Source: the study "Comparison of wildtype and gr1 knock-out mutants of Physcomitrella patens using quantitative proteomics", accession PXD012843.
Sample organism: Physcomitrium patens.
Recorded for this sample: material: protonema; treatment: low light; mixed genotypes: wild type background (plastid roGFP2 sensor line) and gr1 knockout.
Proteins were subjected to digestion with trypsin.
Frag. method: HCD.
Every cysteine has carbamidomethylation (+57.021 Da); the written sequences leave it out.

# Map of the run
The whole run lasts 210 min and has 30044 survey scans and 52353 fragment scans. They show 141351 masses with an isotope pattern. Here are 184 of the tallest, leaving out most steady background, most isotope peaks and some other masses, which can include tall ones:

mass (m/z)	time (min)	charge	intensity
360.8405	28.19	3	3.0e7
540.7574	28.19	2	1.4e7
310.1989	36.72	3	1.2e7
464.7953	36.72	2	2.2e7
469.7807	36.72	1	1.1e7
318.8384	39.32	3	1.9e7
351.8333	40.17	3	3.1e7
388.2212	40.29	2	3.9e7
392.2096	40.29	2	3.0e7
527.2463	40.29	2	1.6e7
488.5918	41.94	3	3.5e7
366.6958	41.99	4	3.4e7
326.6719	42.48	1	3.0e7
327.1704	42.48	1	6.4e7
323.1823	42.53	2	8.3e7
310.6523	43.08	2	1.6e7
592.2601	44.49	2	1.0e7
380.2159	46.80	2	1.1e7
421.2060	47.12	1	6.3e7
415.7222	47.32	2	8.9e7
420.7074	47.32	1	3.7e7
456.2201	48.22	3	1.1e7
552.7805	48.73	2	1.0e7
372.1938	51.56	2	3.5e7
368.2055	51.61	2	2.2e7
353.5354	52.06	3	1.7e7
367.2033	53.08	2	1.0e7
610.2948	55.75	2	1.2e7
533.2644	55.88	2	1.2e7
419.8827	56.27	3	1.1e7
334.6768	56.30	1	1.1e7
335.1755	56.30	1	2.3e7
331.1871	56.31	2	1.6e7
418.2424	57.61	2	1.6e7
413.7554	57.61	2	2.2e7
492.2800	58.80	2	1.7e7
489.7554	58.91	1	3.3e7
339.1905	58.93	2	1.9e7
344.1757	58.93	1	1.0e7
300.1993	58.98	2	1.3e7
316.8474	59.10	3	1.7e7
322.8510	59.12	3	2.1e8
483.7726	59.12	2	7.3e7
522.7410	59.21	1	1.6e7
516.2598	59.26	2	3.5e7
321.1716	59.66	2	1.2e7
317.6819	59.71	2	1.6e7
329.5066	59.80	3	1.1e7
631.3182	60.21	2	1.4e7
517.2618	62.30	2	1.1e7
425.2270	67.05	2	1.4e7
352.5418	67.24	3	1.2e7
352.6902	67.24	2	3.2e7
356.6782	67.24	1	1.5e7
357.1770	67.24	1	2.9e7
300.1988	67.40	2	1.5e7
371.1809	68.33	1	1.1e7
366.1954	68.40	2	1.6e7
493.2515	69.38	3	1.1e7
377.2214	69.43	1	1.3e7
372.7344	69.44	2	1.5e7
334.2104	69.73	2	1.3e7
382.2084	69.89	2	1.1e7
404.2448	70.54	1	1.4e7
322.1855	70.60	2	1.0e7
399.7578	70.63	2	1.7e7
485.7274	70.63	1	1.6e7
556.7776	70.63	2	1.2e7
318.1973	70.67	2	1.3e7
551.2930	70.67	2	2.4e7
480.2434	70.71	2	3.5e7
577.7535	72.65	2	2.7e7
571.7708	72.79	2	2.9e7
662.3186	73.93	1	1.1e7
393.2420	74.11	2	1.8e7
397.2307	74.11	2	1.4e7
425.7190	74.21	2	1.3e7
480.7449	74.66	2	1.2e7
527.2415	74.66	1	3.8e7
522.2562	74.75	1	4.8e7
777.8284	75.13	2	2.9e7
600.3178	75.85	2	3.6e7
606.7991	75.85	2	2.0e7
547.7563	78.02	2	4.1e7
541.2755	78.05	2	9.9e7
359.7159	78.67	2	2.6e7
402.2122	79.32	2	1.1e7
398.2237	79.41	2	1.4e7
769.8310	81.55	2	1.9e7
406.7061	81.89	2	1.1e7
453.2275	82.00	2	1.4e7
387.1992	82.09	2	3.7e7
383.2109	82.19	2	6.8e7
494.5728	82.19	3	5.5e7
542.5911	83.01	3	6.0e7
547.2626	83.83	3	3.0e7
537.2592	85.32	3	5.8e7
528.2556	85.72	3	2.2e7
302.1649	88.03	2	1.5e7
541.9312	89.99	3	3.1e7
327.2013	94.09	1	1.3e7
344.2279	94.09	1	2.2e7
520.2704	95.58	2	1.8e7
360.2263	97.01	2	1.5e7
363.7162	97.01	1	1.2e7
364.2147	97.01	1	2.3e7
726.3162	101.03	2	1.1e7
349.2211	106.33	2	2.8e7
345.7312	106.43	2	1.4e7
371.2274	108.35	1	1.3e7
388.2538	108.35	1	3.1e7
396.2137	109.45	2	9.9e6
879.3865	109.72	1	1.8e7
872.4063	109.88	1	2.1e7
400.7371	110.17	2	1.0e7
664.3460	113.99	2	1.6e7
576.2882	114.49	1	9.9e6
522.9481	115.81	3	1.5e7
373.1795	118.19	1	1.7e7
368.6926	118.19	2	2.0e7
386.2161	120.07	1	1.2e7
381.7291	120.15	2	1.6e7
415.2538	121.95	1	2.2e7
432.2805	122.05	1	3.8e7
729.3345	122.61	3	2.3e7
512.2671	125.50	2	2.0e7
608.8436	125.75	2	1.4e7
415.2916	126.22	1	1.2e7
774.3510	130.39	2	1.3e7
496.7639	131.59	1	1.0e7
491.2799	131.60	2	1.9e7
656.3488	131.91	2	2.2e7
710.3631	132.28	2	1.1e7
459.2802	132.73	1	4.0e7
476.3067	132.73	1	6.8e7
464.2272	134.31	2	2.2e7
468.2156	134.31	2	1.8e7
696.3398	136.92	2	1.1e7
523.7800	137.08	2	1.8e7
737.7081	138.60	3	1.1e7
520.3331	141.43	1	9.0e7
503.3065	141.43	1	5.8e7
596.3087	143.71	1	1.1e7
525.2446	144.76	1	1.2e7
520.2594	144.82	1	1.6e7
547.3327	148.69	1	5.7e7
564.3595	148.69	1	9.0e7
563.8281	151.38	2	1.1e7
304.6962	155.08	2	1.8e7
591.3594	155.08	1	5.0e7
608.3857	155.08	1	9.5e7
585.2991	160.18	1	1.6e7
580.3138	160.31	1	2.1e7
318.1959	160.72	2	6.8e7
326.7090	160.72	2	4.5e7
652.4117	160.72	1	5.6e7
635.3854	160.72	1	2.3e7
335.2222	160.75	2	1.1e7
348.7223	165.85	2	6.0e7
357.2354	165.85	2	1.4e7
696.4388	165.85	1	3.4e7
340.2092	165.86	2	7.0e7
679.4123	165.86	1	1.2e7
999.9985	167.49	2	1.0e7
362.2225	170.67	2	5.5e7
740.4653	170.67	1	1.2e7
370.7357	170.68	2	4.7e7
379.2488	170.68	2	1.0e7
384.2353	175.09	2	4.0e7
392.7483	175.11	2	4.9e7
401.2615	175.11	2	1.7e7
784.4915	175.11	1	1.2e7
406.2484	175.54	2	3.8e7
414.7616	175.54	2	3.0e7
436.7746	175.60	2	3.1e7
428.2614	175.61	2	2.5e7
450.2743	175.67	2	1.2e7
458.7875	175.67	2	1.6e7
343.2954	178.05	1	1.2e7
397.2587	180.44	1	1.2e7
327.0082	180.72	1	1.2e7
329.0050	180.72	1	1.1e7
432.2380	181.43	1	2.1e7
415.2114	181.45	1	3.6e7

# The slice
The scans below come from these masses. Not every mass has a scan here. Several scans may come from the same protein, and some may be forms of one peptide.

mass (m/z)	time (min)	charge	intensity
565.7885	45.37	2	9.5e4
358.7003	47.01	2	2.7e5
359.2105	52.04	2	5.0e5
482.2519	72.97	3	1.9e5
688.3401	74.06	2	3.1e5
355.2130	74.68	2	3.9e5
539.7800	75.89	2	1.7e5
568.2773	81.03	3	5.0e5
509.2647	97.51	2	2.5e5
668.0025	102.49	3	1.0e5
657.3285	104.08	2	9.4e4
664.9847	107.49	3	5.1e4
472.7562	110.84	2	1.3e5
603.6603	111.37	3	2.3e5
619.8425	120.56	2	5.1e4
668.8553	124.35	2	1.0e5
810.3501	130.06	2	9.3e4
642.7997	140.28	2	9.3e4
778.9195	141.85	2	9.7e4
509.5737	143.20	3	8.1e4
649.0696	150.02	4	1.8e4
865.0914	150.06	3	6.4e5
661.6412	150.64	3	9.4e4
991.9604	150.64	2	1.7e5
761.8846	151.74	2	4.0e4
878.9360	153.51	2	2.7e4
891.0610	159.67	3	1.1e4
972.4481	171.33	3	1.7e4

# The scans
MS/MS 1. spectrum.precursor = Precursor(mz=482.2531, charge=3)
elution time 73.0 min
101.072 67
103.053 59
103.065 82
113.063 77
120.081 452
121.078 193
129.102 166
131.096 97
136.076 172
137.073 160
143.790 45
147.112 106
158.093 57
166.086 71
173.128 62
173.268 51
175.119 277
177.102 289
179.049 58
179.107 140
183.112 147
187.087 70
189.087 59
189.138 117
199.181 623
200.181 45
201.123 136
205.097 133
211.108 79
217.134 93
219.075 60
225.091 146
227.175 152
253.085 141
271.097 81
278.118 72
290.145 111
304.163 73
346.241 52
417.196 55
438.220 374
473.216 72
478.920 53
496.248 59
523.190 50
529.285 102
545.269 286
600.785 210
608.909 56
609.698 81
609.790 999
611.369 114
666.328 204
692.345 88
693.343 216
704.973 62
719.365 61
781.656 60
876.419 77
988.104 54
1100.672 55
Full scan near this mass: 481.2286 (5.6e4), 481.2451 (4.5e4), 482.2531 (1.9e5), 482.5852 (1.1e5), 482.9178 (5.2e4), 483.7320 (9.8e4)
Explained peaks: 175.12 y1+; 290.15 y2+; 438.22 y7++; 545.27 y9++; 609.79 y10++; 666.33 y11++; 227.18 b2+; 158.09 y1-NH3+; 600.79 y10-H2O++; 199.18 a2+
Rank 1: LIEVDNSVREDR
Confidence: secure, 99%
Protein: Translocon Sec61/SecY plug domain-containing protein (LOC112285909, A9SSP0)

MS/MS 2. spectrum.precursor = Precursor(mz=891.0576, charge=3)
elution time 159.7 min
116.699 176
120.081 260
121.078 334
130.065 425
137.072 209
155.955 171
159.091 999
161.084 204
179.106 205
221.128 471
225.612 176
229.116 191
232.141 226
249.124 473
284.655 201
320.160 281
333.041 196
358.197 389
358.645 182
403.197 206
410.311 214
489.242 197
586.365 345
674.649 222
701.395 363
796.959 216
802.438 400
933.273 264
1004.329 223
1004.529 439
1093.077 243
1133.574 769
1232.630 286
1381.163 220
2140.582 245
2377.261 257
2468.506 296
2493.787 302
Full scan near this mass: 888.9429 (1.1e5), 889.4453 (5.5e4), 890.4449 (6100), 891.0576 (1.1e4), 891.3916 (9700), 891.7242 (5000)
Explained peaks: 232.14 y2+; 586.37 y5+; 701.40 y6+; 802.44 y7+; 1004.53 y9+; 1133.57 y10+; 1232.63 y11+; 249.12 b2+; 320.16 b3+; 221.13 a2+; 229.12 internal VE; 120.08 immonium F; 159.09 immonium W
Rank 1: TFAPCGDNGGCDWVETTTDLQLGR with an M+1 precursor
Confidence: uncertain, 60%
Lower-ranked matches: TFAPCGDN[+0.9840]GGCDWVETTTDLQLGR, outside chance, 30%
The extra dalton could be deamidation or an isotope peak.
Protein: Galactose oxidase-like Early set domain-containing protein (LOC112287745, A9S9F5)

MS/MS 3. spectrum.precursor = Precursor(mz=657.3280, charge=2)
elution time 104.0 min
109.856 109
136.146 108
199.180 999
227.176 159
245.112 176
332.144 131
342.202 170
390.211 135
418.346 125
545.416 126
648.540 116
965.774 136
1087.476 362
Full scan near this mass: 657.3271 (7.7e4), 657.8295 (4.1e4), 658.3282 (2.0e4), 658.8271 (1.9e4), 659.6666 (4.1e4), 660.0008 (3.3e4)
Explained peaks: 390.21 y3+; 1087.48 y10+; 227.18 b2+; 342.20 b3+; 199.18 a2+
Rank 1: LIDGPNANEWGK
Confidence: probable, 90%
Protein: Translocase of chloroplast (LOC112282996, A9SF57)

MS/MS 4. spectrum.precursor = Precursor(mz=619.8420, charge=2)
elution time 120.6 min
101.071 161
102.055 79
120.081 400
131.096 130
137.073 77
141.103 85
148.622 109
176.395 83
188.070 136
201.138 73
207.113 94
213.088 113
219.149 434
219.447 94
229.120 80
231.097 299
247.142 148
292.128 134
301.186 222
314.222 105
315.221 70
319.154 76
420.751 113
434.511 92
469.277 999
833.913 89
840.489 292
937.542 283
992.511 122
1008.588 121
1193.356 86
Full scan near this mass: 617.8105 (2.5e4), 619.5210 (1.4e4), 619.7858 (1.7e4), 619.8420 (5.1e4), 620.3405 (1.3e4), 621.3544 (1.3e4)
Explained peaks: 840.49 y8+; 420.75 y8++; 937.54 y9+; 469.28 y9++; 1008.59 y10+; 231.10 b2+; 213.09 b2-H2O+; 229.12 internal EV; 102.06 immonium E
Rank 1: TEAPPLEVGIGR
Confidence: probable, 90%
Protein: Uncharacterized protein (LOC112286944, A9SL24)

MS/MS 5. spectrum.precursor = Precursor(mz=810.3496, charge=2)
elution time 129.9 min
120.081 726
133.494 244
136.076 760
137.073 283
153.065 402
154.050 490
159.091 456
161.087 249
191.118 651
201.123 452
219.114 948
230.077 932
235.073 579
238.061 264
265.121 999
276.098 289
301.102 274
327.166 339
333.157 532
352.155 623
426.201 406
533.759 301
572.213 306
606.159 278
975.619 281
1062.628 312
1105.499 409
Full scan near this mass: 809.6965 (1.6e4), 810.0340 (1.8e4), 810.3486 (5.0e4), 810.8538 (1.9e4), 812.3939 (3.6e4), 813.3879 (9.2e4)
Explained peaks: 265.12 y2+; 352.16 y3+; 219.11 b2+; 333.16 b3+; 201.12 y2-CH4SO+; 191.12 a2+; 327.17 internal PTQ; 120.08 immonium F; 136.08 immonium Y
Rank 1: AFNPTQSEETYSM[+15.9949]V
Confidence: probable, 90%
Protein: Photosystem II D2 protein (psbD, Q6YXN8)

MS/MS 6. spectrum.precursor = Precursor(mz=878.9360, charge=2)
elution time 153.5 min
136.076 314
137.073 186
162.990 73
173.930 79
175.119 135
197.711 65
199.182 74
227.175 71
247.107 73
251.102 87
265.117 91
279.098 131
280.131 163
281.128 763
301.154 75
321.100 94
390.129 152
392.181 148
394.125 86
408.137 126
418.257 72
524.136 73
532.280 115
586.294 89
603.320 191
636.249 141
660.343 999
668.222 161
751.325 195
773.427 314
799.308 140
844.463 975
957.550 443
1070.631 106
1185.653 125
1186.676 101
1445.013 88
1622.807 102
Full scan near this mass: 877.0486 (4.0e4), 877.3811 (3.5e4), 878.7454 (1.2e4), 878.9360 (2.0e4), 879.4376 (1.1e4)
Explained peaks: 175.12 y1+; 532.28 y6+; 603.32 y7+; 660.34 y8+; 773.43 y9+; 844.46 y10+; 957.55 y11+; 1070.63 y12+; 1185.65 y13+; 408.14 b3+; 799.31 b6+; 586.29 y7-NH3+; 390.13 b3-H2O+; 668.22 b5-H2O+; 265.12 a2+; 199.18 internal LI-CO; 227.18 internal LI; 251.10 internal YD-CO; 279.10 internal YD; 392.18 internal YDL; 394.13 internal DYD; 136.08 immonium Y
Rank 1: EYDYDLIAIGAGSGGVR with an M+1 precursor
Confidence: secure, 99%
Protein: Glutathione reductase (LOC112281223, A0A7I4DIJ4)

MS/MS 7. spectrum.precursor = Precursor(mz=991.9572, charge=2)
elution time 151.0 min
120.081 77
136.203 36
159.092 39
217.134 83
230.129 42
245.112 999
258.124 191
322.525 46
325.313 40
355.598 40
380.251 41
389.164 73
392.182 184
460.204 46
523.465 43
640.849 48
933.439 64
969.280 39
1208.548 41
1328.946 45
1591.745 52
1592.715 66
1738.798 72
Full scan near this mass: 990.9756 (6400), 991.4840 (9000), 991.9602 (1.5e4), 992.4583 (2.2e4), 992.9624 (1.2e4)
Explained peaks: 245.11 y2+; 392.18 y3+; 258.12 b2+; 389.16 b3+; 460.20 b4+; 1591.75 b14+; 1738.80 b15+; 230.13 a2+; 120.08 immonium F; 159.09 immonium W
Rank 1: AWMAAQDQPHENLVFPE
Confidence: probable, 90%
Protein: Photosystem II D2 protein (psbD, Q6YXN8)

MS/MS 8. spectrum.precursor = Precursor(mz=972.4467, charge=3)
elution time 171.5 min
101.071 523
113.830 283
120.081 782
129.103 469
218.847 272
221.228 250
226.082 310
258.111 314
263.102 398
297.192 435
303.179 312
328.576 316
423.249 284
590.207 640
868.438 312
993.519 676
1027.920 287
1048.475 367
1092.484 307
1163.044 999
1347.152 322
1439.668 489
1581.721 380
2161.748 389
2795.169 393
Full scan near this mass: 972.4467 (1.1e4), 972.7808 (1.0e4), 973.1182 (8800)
Explained peaks: 303.18 y2+; 993.52 y8+; 1439.67 y12+; 868.44 y15++; 1163.04 y20++; 263.10 b2+; 1048.48 y18-NH3++; 297.19 internal PAK; 590.21 internal PDDFD; 101.07 immonium Q; 120.08 immonium F
Rank 1: FDQEAPDDFDPAKPYADPVAFFEQR
Confidence: probable, 90%
Protein: Uncharacterized protein (LOC112287136, A0A2K1K4P2)

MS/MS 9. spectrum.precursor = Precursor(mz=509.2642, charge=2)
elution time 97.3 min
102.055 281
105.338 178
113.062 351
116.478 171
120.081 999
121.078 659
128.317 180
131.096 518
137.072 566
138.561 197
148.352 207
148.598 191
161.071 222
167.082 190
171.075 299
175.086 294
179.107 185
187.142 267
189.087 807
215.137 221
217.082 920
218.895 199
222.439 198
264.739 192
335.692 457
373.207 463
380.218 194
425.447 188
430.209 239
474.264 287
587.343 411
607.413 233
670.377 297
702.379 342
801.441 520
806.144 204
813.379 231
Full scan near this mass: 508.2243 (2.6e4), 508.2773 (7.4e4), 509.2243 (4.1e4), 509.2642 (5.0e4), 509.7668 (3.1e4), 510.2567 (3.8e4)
Explained peaks: 474.26 y4+; 587.34 y5+; 702.38 y6+; 801.44 y7+; 217.08 b2+; 189.09 a2+; 102.06 immonium E
Rank 1: SEVDLIEGR
Confidence: probable, 85%
Protein: Glutathione reductase (LOC112281223, A0A7I4DIJ4)

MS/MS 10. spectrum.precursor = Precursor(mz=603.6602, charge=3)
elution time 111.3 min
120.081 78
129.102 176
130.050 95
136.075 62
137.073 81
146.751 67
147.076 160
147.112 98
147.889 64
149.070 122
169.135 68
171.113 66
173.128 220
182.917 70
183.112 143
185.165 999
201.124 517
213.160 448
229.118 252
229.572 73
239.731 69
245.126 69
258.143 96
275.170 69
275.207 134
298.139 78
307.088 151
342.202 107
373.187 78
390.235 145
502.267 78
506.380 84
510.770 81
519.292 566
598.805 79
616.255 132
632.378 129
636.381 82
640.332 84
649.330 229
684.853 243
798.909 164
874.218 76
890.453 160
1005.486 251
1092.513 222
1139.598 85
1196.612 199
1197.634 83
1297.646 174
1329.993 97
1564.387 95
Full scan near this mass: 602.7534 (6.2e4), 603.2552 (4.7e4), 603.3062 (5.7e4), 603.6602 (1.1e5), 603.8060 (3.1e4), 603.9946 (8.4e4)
Explained peaks: 147.11 y1+; 275.21 y2+; 390.24 y3+; 636.38 y5+; 1139.60 y10+; 1196.61 y11+; 598.81 y11++; 1297.65 y12+; 649.33 y12++; 684.85 y13++; 798.91 y15++; 213.16 b2+; 342.20 b3+; 129.10 y1-H2O+; 510.77 y9-H2O++; 640.33 y12-H2O++; 185.17 a2+; 171.11 internal VA; 201.12 internal VE-CO; 229.12 internal VE; 120.08 immonium F
Rank 1: IVEVATGTTDSVFVDKK
Confidence: secure, 99%
Protein: Translocase of chloroplast (LOC112282996, A9SF57)

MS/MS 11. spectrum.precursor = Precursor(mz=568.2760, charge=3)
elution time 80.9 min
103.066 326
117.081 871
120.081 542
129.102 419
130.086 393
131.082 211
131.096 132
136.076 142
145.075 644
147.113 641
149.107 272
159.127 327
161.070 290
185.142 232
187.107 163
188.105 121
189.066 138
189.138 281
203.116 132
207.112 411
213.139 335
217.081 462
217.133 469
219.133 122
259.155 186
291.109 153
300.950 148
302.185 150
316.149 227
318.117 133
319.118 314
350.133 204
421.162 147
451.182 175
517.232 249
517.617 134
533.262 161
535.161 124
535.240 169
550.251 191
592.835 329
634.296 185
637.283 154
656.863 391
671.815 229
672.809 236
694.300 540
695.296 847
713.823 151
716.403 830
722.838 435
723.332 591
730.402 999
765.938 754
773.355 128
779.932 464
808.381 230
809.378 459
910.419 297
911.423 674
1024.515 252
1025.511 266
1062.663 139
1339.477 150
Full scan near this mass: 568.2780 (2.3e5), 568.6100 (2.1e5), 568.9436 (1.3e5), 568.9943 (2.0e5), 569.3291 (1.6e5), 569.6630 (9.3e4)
Explained peaks: none made
Rank 1: no confident match

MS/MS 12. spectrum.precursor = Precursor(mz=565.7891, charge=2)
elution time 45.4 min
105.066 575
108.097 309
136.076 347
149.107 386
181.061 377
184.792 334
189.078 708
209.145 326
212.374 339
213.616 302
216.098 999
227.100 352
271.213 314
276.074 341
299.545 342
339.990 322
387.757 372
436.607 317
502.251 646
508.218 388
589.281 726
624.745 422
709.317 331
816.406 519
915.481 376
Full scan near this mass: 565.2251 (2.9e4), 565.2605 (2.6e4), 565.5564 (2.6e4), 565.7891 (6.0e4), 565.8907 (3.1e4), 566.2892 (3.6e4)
Explained peaks: 502.25 y4+; 589.28 y5+; 816.41 y8+; 915.48 y9+; 216.10 b2+
Rank 1: SQVGAVSPEEK
Confidence: probable, 90%
Protein: ER membrane protein complex subunit 1 (LOC112276735, A9SFI2)

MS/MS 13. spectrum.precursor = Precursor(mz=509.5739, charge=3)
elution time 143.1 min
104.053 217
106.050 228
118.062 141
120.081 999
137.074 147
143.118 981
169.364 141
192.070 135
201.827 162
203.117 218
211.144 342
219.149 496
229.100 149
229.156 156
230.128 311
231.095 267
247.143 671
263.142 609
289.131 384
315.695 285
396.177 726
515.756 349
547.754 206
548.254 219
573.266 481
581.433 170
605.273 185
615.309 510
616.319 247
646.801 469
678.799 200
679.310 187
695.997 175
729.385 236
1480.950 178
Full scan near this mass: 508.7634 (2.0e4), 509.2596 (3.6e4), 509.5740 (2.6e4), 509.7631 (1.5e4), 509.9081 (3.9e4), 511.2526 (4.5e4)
Explained peaks: 315.70 y4++; 547.75 y8++; 605.27 y9++; 678.80 y10++; 515.76 y8-CH4SO++; 573.27 y9-CH4SO++; 646.80 y10-CH4SO++; 143.12 a2+; 104.05 immonium M; 120.08 immonium F; 548.25 y8++ isotope
Rank 1: GLFDSM[+15.9949]DDWLRR
Confidence: probable, 90%
Protein: Photosystem II D2 protein (psbD, Q6YXN8)

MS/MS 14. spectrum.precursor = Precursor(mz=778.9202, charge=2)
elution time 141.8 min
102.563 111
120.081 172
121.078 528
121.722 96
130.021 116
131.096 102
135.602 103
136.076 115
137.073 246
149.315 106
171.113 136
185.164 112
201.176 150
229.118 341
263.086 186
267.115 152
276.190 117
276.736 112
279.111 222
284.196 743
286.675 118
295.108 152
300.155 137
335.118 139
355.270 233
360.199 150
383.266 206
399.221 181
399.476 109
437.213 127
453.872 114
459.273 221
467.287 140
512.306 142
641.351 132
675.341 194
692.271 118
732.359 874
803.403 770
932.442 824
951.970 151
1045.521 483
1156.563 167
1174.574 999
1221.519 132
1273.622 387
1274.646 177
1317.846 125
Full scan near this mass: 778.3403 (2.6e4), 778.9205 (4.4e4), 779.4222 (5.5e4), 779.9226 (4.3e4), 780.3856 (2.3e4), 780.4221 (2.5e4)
Explained peaks: 360.20 y4+; 459.27 y5+; 675.34 y7+; 732.36 y8+; 803.40 y9+; 932.44 y10+; 1045.52 y11+; 1174.57 y12+; 1273.62 y13+; 171.11 b2+; 284.20 b3+; 383.27 b4+; 512.31 b5+; 1156.56 y12-H2O+; 355.27 a4+; 229.12 internal VE; 399.22 internal GIVE
Rank 1: LGIVELEAGTDVAGGR
Confidence: secure, 99%
Protein: serine--tRNA ligase (LOC112290605, A0A7I4AHZ5)

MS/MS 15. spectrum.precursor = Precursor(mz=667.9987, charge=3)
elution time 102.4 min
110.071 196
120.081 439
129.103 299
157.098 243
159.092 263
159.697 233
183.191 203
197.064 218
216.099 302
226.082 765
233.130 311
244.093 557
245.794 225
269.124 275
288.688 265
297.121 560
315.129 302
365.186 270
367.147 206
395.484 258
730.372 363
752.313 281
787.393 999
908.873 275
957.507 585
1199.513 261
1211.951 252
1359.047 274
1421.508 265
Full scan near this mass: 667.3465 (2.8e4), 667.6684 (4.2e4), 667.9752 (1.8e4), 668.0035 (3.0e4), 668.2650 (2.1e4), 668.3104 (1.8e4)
Explained peaks: 730.37 y6+; 957.51 y8+; 787.39 y14++; 244.09 b2+; 315.13 b3+; 129.10 y1-H2O+; 226.08 b2-H2O+; 297.12 b3-H2O+; 216.10 a2+
Rank 1: ENAITSDEALNLSERPNK with an M+1 precursor
Confidence: probable, 90%
Protein: Glutathione reductase (LOC112281223, A0A7I4DIJ4)

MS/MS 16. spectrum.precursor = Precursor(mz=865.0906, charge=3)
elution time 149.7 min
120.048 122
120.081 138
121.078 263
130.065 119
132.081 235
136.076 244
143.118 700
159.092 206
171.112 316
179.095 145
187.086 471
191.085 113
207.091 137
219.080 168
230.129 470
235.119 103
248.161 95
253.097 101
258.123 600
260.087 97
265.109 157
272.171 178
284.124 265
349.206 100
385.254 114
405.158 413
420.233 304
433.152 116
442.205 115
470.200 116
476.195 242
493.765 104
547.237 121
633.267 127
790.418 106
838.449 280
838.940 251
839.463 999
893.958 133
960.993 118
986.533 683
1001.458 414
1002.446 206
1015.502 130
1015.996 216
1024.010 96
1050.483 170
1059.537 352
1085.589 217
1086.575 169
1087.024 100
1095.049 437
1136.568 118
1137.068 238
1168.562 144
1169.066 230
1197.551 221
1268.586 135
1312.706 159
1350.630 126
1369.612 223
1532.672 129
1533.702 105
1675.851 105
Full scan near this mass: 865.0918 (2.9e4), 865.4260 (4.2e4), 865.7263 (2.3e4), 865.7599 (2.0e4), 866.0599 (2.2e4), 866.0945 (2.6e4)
Explained peaks: 272.17 y2+; 385.25 y3+; 839.46 y7+; 420.23 y7++; 986.53 y8+; 493.77 y8++; 1085.59 y9+; 1312.71 y11+; 1675.85 y14+; 838.45 y14++; 1024.01 y17++; 1059.54 y18++; 1095.05 y19++; 1168.56 y20++; 258.12 b2+; 405.16 b3+; 476.20 b4+; 547.24 b5+; 893.96 y15-NH3++; 1015.50 y17-NH3++; 1136.57 y20-CH4SO++; 230.13 a2+; 191.09 internal M[+15.9949]A-CO; 219.08 internal M[+15.9949]A; 235.12 internal PH; 120.08 immonium F; 159.09 immonium W; 1016.00 y17-NH3++ isotope; 1137.07 y20-CH4SO++ isotope; 1169.07 y20++ isotope
Rank 1: AWM[+15.9949]AAQDQPHENLVFPEEVLPR
Confidence: secure, 99%
Protein: Photosystem II D2 protein (psbD, Q6YXN8)

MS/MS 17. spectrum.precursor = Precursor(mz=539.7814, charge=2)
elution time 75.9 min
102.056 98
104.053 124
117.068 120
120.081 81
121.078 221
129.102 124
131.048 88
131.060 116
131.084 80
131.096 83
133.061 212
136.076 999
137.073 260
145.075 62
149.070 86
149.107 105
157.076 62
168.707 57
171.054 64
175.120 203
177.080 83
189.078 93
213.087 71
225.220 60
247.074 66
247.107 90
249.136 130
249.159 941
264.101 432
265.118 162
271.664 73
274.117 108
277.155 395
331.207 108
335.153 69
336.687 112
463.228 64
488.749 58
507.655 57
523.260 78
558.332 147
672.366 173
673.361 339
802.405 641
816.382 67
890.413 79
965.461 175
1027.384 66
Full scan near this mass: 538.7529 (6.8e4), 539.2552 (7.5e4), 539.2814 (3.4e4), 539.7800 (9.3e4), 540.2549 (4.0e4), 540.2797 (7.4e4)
Explained peaks: 175.12 y1+; 331.21 y3+; 558.33 y5+; 673.36 y6+; 802.41 y7+; 965.46 y8+; 277.16 b2+; 249.16 a2+; 102.06 immonium E; 136.08 immonium Y
Rank 1: LYEDQVGVR
Confidence: secure, 99%
Protein: ER membrane protein complex subunit 1 (LOC112276735, A9SFI2)

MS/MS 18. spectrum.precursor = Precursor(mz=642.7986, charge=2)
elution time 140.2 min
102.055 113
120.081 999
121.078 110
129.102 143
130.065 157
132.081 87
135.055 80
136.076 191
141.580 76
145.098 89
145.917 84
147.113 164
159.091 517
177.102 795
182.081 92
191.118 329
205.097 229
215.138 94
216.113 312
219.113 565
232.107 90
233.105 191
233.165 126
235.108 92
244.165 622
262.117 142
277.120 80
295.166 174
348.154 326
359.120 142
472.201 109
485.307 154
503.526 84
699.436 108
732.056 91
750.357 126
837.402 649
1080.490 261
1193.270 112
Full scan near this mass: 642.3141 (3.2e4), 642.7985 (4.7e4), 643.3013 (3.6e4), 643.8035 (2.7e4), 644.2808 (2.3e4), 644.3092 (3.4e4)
Explained peaks: 147.11 y1+; 244.17 y2+; 750.36 y6+; 837.40 y7+; 1080.49 y9+; 205.10 b2+; 262.12 b3+; 129.10 y1-H2O+; 177.10 a2+; 235.11 internal SF; 277.12 internal FE; 102.06 immonium E; 120.08 immonium F; 159.09 immonium W
Rank 1: GFGWSFETEPK
Confidence: secure, 99%
Protein: Glutathione reductase (LOC112281223, A0A7I4DIJ4)

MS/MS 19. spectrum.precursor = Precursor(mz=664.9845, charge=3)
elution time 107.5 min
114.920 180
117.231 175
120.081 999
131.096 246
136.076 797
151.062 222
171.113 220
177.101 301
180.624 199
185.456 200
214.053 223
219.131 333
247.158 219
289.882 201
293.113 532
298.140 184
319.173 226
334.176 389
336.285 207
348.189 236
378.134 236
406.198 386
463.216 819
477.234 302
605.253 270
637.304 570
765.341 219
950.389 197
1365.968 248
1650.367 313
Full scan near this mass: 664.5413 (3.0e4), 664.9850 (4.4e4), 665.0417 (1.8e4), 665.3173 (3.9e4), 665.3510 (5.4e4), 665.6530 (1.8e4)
Explained peaks: none made
Rank 1: unknown

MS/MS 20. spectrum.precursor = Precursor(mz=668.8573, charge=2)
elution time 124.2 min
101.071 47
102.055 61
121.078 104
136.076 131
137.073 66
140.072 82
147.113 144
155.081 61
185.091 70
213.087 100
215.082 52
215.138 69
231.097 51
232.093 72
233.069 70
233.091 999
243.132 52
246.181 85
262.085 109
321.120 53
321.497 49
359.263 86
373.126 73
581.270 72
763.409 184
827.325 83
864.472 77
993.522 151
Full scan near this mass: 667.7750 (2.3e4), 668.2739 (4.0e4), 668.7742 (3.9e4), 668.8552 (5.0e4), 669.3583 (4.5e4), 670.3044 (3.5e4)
Explained peaks: 147.11 y1+; 246.18 y2+; 359.26 y3+; 993.52 y8+; 231.10 b2+; 213.09 b2-H2O+; 102.06 a1+; 101.07 immonium Q; 136.08 immonium Y
Rank 1: ETLEDQYVIVK
Confidence: secure, 99%
Protein: Legumain prodomain domain-containing protein (LOC112276780, A0A2K1IGG4)

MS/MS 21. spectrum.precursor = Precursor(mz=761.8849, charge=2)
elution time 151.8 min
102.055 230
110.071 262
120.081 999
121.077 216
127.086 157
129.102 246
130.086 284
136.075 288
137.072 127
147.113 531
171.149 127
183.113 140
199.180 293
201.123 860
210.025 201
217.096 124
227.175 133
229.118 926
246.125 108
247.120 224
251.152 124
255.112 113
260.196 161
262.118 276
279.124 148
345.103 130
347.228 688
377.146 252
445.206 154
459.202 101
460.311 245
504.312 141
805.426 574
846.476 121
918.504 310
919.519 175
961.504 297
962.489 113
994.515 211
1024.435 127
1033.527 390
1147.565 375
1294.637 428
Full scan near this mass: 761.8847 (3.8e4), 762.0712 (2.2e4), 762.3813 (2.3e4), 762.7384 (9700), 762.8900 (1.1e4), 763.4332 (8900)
Explained peaks: 147.11 y1+; 260.20 y2+; 347.23 y3+; 460.31 y4+; 805.43 y7+; 918.50 y8+; 1033.53 y9+; 1147.57 y10+; 1294.64 y11+; 229.12 b2+; 129.10 y1-H2O+; 130.09 y1-NH3+; 201.12 a2+; 262.12 internal FN; 377.15 internal FND; 459.20 internal LCNA; 102.06 immonium E; 120.08 immonium F
Rank 1: VEFNDLCNAISLK
Confidence: secure, 99%
Protein: Putative two-pore calcium channel (PpTPC1, Q05KM6)

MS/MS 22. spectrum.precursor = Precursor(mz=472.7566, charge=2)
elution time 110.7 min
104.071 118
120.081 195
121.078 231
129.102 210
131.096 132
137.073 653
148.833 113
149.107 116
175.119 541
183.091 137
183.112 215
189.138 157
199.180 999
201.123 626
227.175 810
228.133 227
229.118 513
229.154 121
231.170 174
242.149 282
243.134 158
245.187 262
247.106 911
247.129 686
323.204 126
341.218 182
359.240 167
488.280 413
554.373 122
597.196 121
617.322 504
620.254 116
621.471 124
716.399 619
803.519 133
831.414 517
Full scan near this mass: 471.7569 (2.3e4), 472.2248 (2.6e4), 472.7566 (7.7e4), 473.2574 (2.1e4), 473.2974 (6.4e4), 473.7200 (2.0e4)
Explained peaks: 175.12 y1+; 359.24 y3+; 488.28 y4+; 617.32 y5+; 716.40 y6+; 831.41 y7+; 229.12 b2+; 201.12 a2+
Rank 1: LDVEELAR
Confidence: secure, 99%
Protein: Legumain prodomain domain-containing protein (LOC112276780, A0A2K1IGG4)

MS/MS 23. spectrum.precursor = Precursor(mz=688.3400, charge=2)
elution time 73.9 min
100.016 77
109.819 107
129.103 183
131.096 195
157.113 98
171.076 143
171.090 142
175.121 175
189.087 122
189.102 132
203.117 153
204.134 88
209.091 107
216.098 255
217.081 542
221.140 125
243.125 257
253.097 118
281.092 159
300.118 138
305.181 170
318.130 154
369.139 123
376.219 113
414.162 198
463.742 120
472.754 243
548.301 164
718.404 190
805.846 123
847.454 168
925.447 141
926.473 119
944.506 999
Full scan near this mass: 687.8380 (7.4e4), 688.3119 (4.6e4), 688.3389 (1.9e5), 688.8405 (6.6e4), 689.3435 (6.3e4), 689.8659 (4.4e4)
Explained peaks: 204.13 y2+; 305.18 y3+; 376.22 y4+; 548.30 y6+; 718.40 y8+; 847.45 y9+; 944.51 y10+; 472.75 y10++; 217.08 b2+; 318.13 b3+; 129.10 y1-H2O+; 463.74 y10-H2O++; 300.12 b3-H2O+; 414.16 b4-H2O+; 189.09 a2+; 216.10 internal TN
Rank 1: TDTNPEGLTAATGK
Confidence: secure, 99%
Protein: Uncharacterized protein (LOC112287209, A0A2K1LBN7)

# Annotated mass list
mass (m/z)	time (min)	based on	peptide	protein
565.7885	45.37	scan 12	SQVGAVSPEEK	ER membrane protein complex subunit 1 (A9SFI2)
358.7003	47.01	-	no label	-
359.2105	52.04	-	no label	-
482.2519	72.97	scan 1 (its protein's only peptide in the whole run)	LIEVDNSVREDR	Translocon Sec61/SecY plug domain-containing protein (A9SSP0) (rests on one peptide)
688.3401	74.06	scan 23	TDTNPEGLTAATGK	Uncharacterized protein (A0A2K1LBN7)
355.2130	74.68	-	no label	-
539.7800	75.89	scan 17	LYEDQVGVR	ER membrane protein complex subunit 1 (A9SFI2)
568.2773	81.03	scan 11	no label	-
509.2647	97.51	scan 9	SEVDLIEGR	Glutathione reductase (A0A7I4DIJ4)
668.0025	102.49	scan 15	ENAITSDEALNLSERPNK with an M+1 precursor	Glutathione reductase (A0A7I4DIJ4)
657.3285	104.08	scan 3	LIDGPNANEWGK	Translocase of chloroplast (A9SF57)
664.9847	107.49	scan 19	no label	-
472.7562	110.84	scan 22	LDVEELAR	Legumain prodomain domain-containing protein (A0A2K1IGG4)
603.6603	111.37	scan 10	IVEVATGTTDSVFVDKK	Translocase of chloroplast (A9SF57)
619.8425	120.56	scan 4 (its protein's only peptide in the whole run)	TEAPPLEVGIGR	Uncharacterized protein (A9SL24) (rests on one peptide)
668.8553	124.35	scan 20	ETLEDQYVIVK	Legumain prodomain domain-containing protein (A0A2K1IGG4)
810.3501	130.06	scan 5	AFNPTQSEETYSM[+15.9949]V	psbD
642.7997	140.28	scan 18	GFGWSFETEPK	Glutathione reductase (A0A7I4DIJ4)
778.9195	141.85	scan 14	LGIVELEAGTDVAGGR	serine--tRNA ligase (A0A7I4AHZ5)
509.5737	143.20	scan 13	GLFDSM[+15.9949]DDWLRR	psbD
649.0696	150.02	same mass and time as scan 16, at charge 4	AWM[+15.9949]AAQDQPHENLVFPEEVLPR	psbD
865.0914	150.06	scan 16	AWM[+15.9949]AAQDQPHENLVFPEEVLPR	psbD
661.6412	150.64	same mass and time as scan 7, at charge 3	AWMAAQDQPHENLVFPE	psbD
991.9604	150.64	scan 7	AWMAAQDQPHENLVFPE	psbD
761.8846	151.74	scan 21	VEFNDLCNAISLK	PpTPC1
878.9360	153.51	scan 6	EYDYDLIAIGAGSGGVR with an M+1 precursor	Glutathione reductase (A0A7I4DIJ4)
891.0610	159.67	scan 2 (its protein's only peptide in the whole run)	TFAPCGDNGGCDWVETTTDLQLGR with an M+1 precursor (uncertain)	Galactose oxidase-like Early set domain-containing protein (A9S9F5) (rests on one peptide)
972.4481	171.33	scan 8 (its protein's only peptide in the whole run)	FDQEAPDDFDPAKPYADPVAFFEQR	Uncharacterized protein (A0A2K1K4P2) (rests on one peptide)

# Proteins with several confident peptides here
- Scans 3 and 10: 2 peptides of Translocase of chloroplast (LOC112282996, A9SF57). These scans cover residues 235-263 of its 350 residues.
- Scans 5, 7, 13 and 16: 4 peptides of Photosystem II D2 protein (psbD, Q6YXN8). These scans cover residues 14-25, 235-248 and 328-349 of its 353 residues.
- Scans 6, 9, 15 and 18: 4 peptides of Glutathione reductase (LOC112281223, A0A7I4DIJ4). These scans cover residues 86-102, 162-172, 200-208 and 246-263 of its 567 residues.
- Scans 12 and 17: 2 peptides of ER membrane protein complex subunit 1 (LOC112276735, A9SFI2). These scans cover residues 27-35 and 738-748 of its 998 residues.
- Scans 20 and 22: 2 peptides of Legumain prodomain domain-containing protein (LOC112276780, A0A2K1IGG4). These scans cover residues 272-282 and 305-312 of its 487 residues.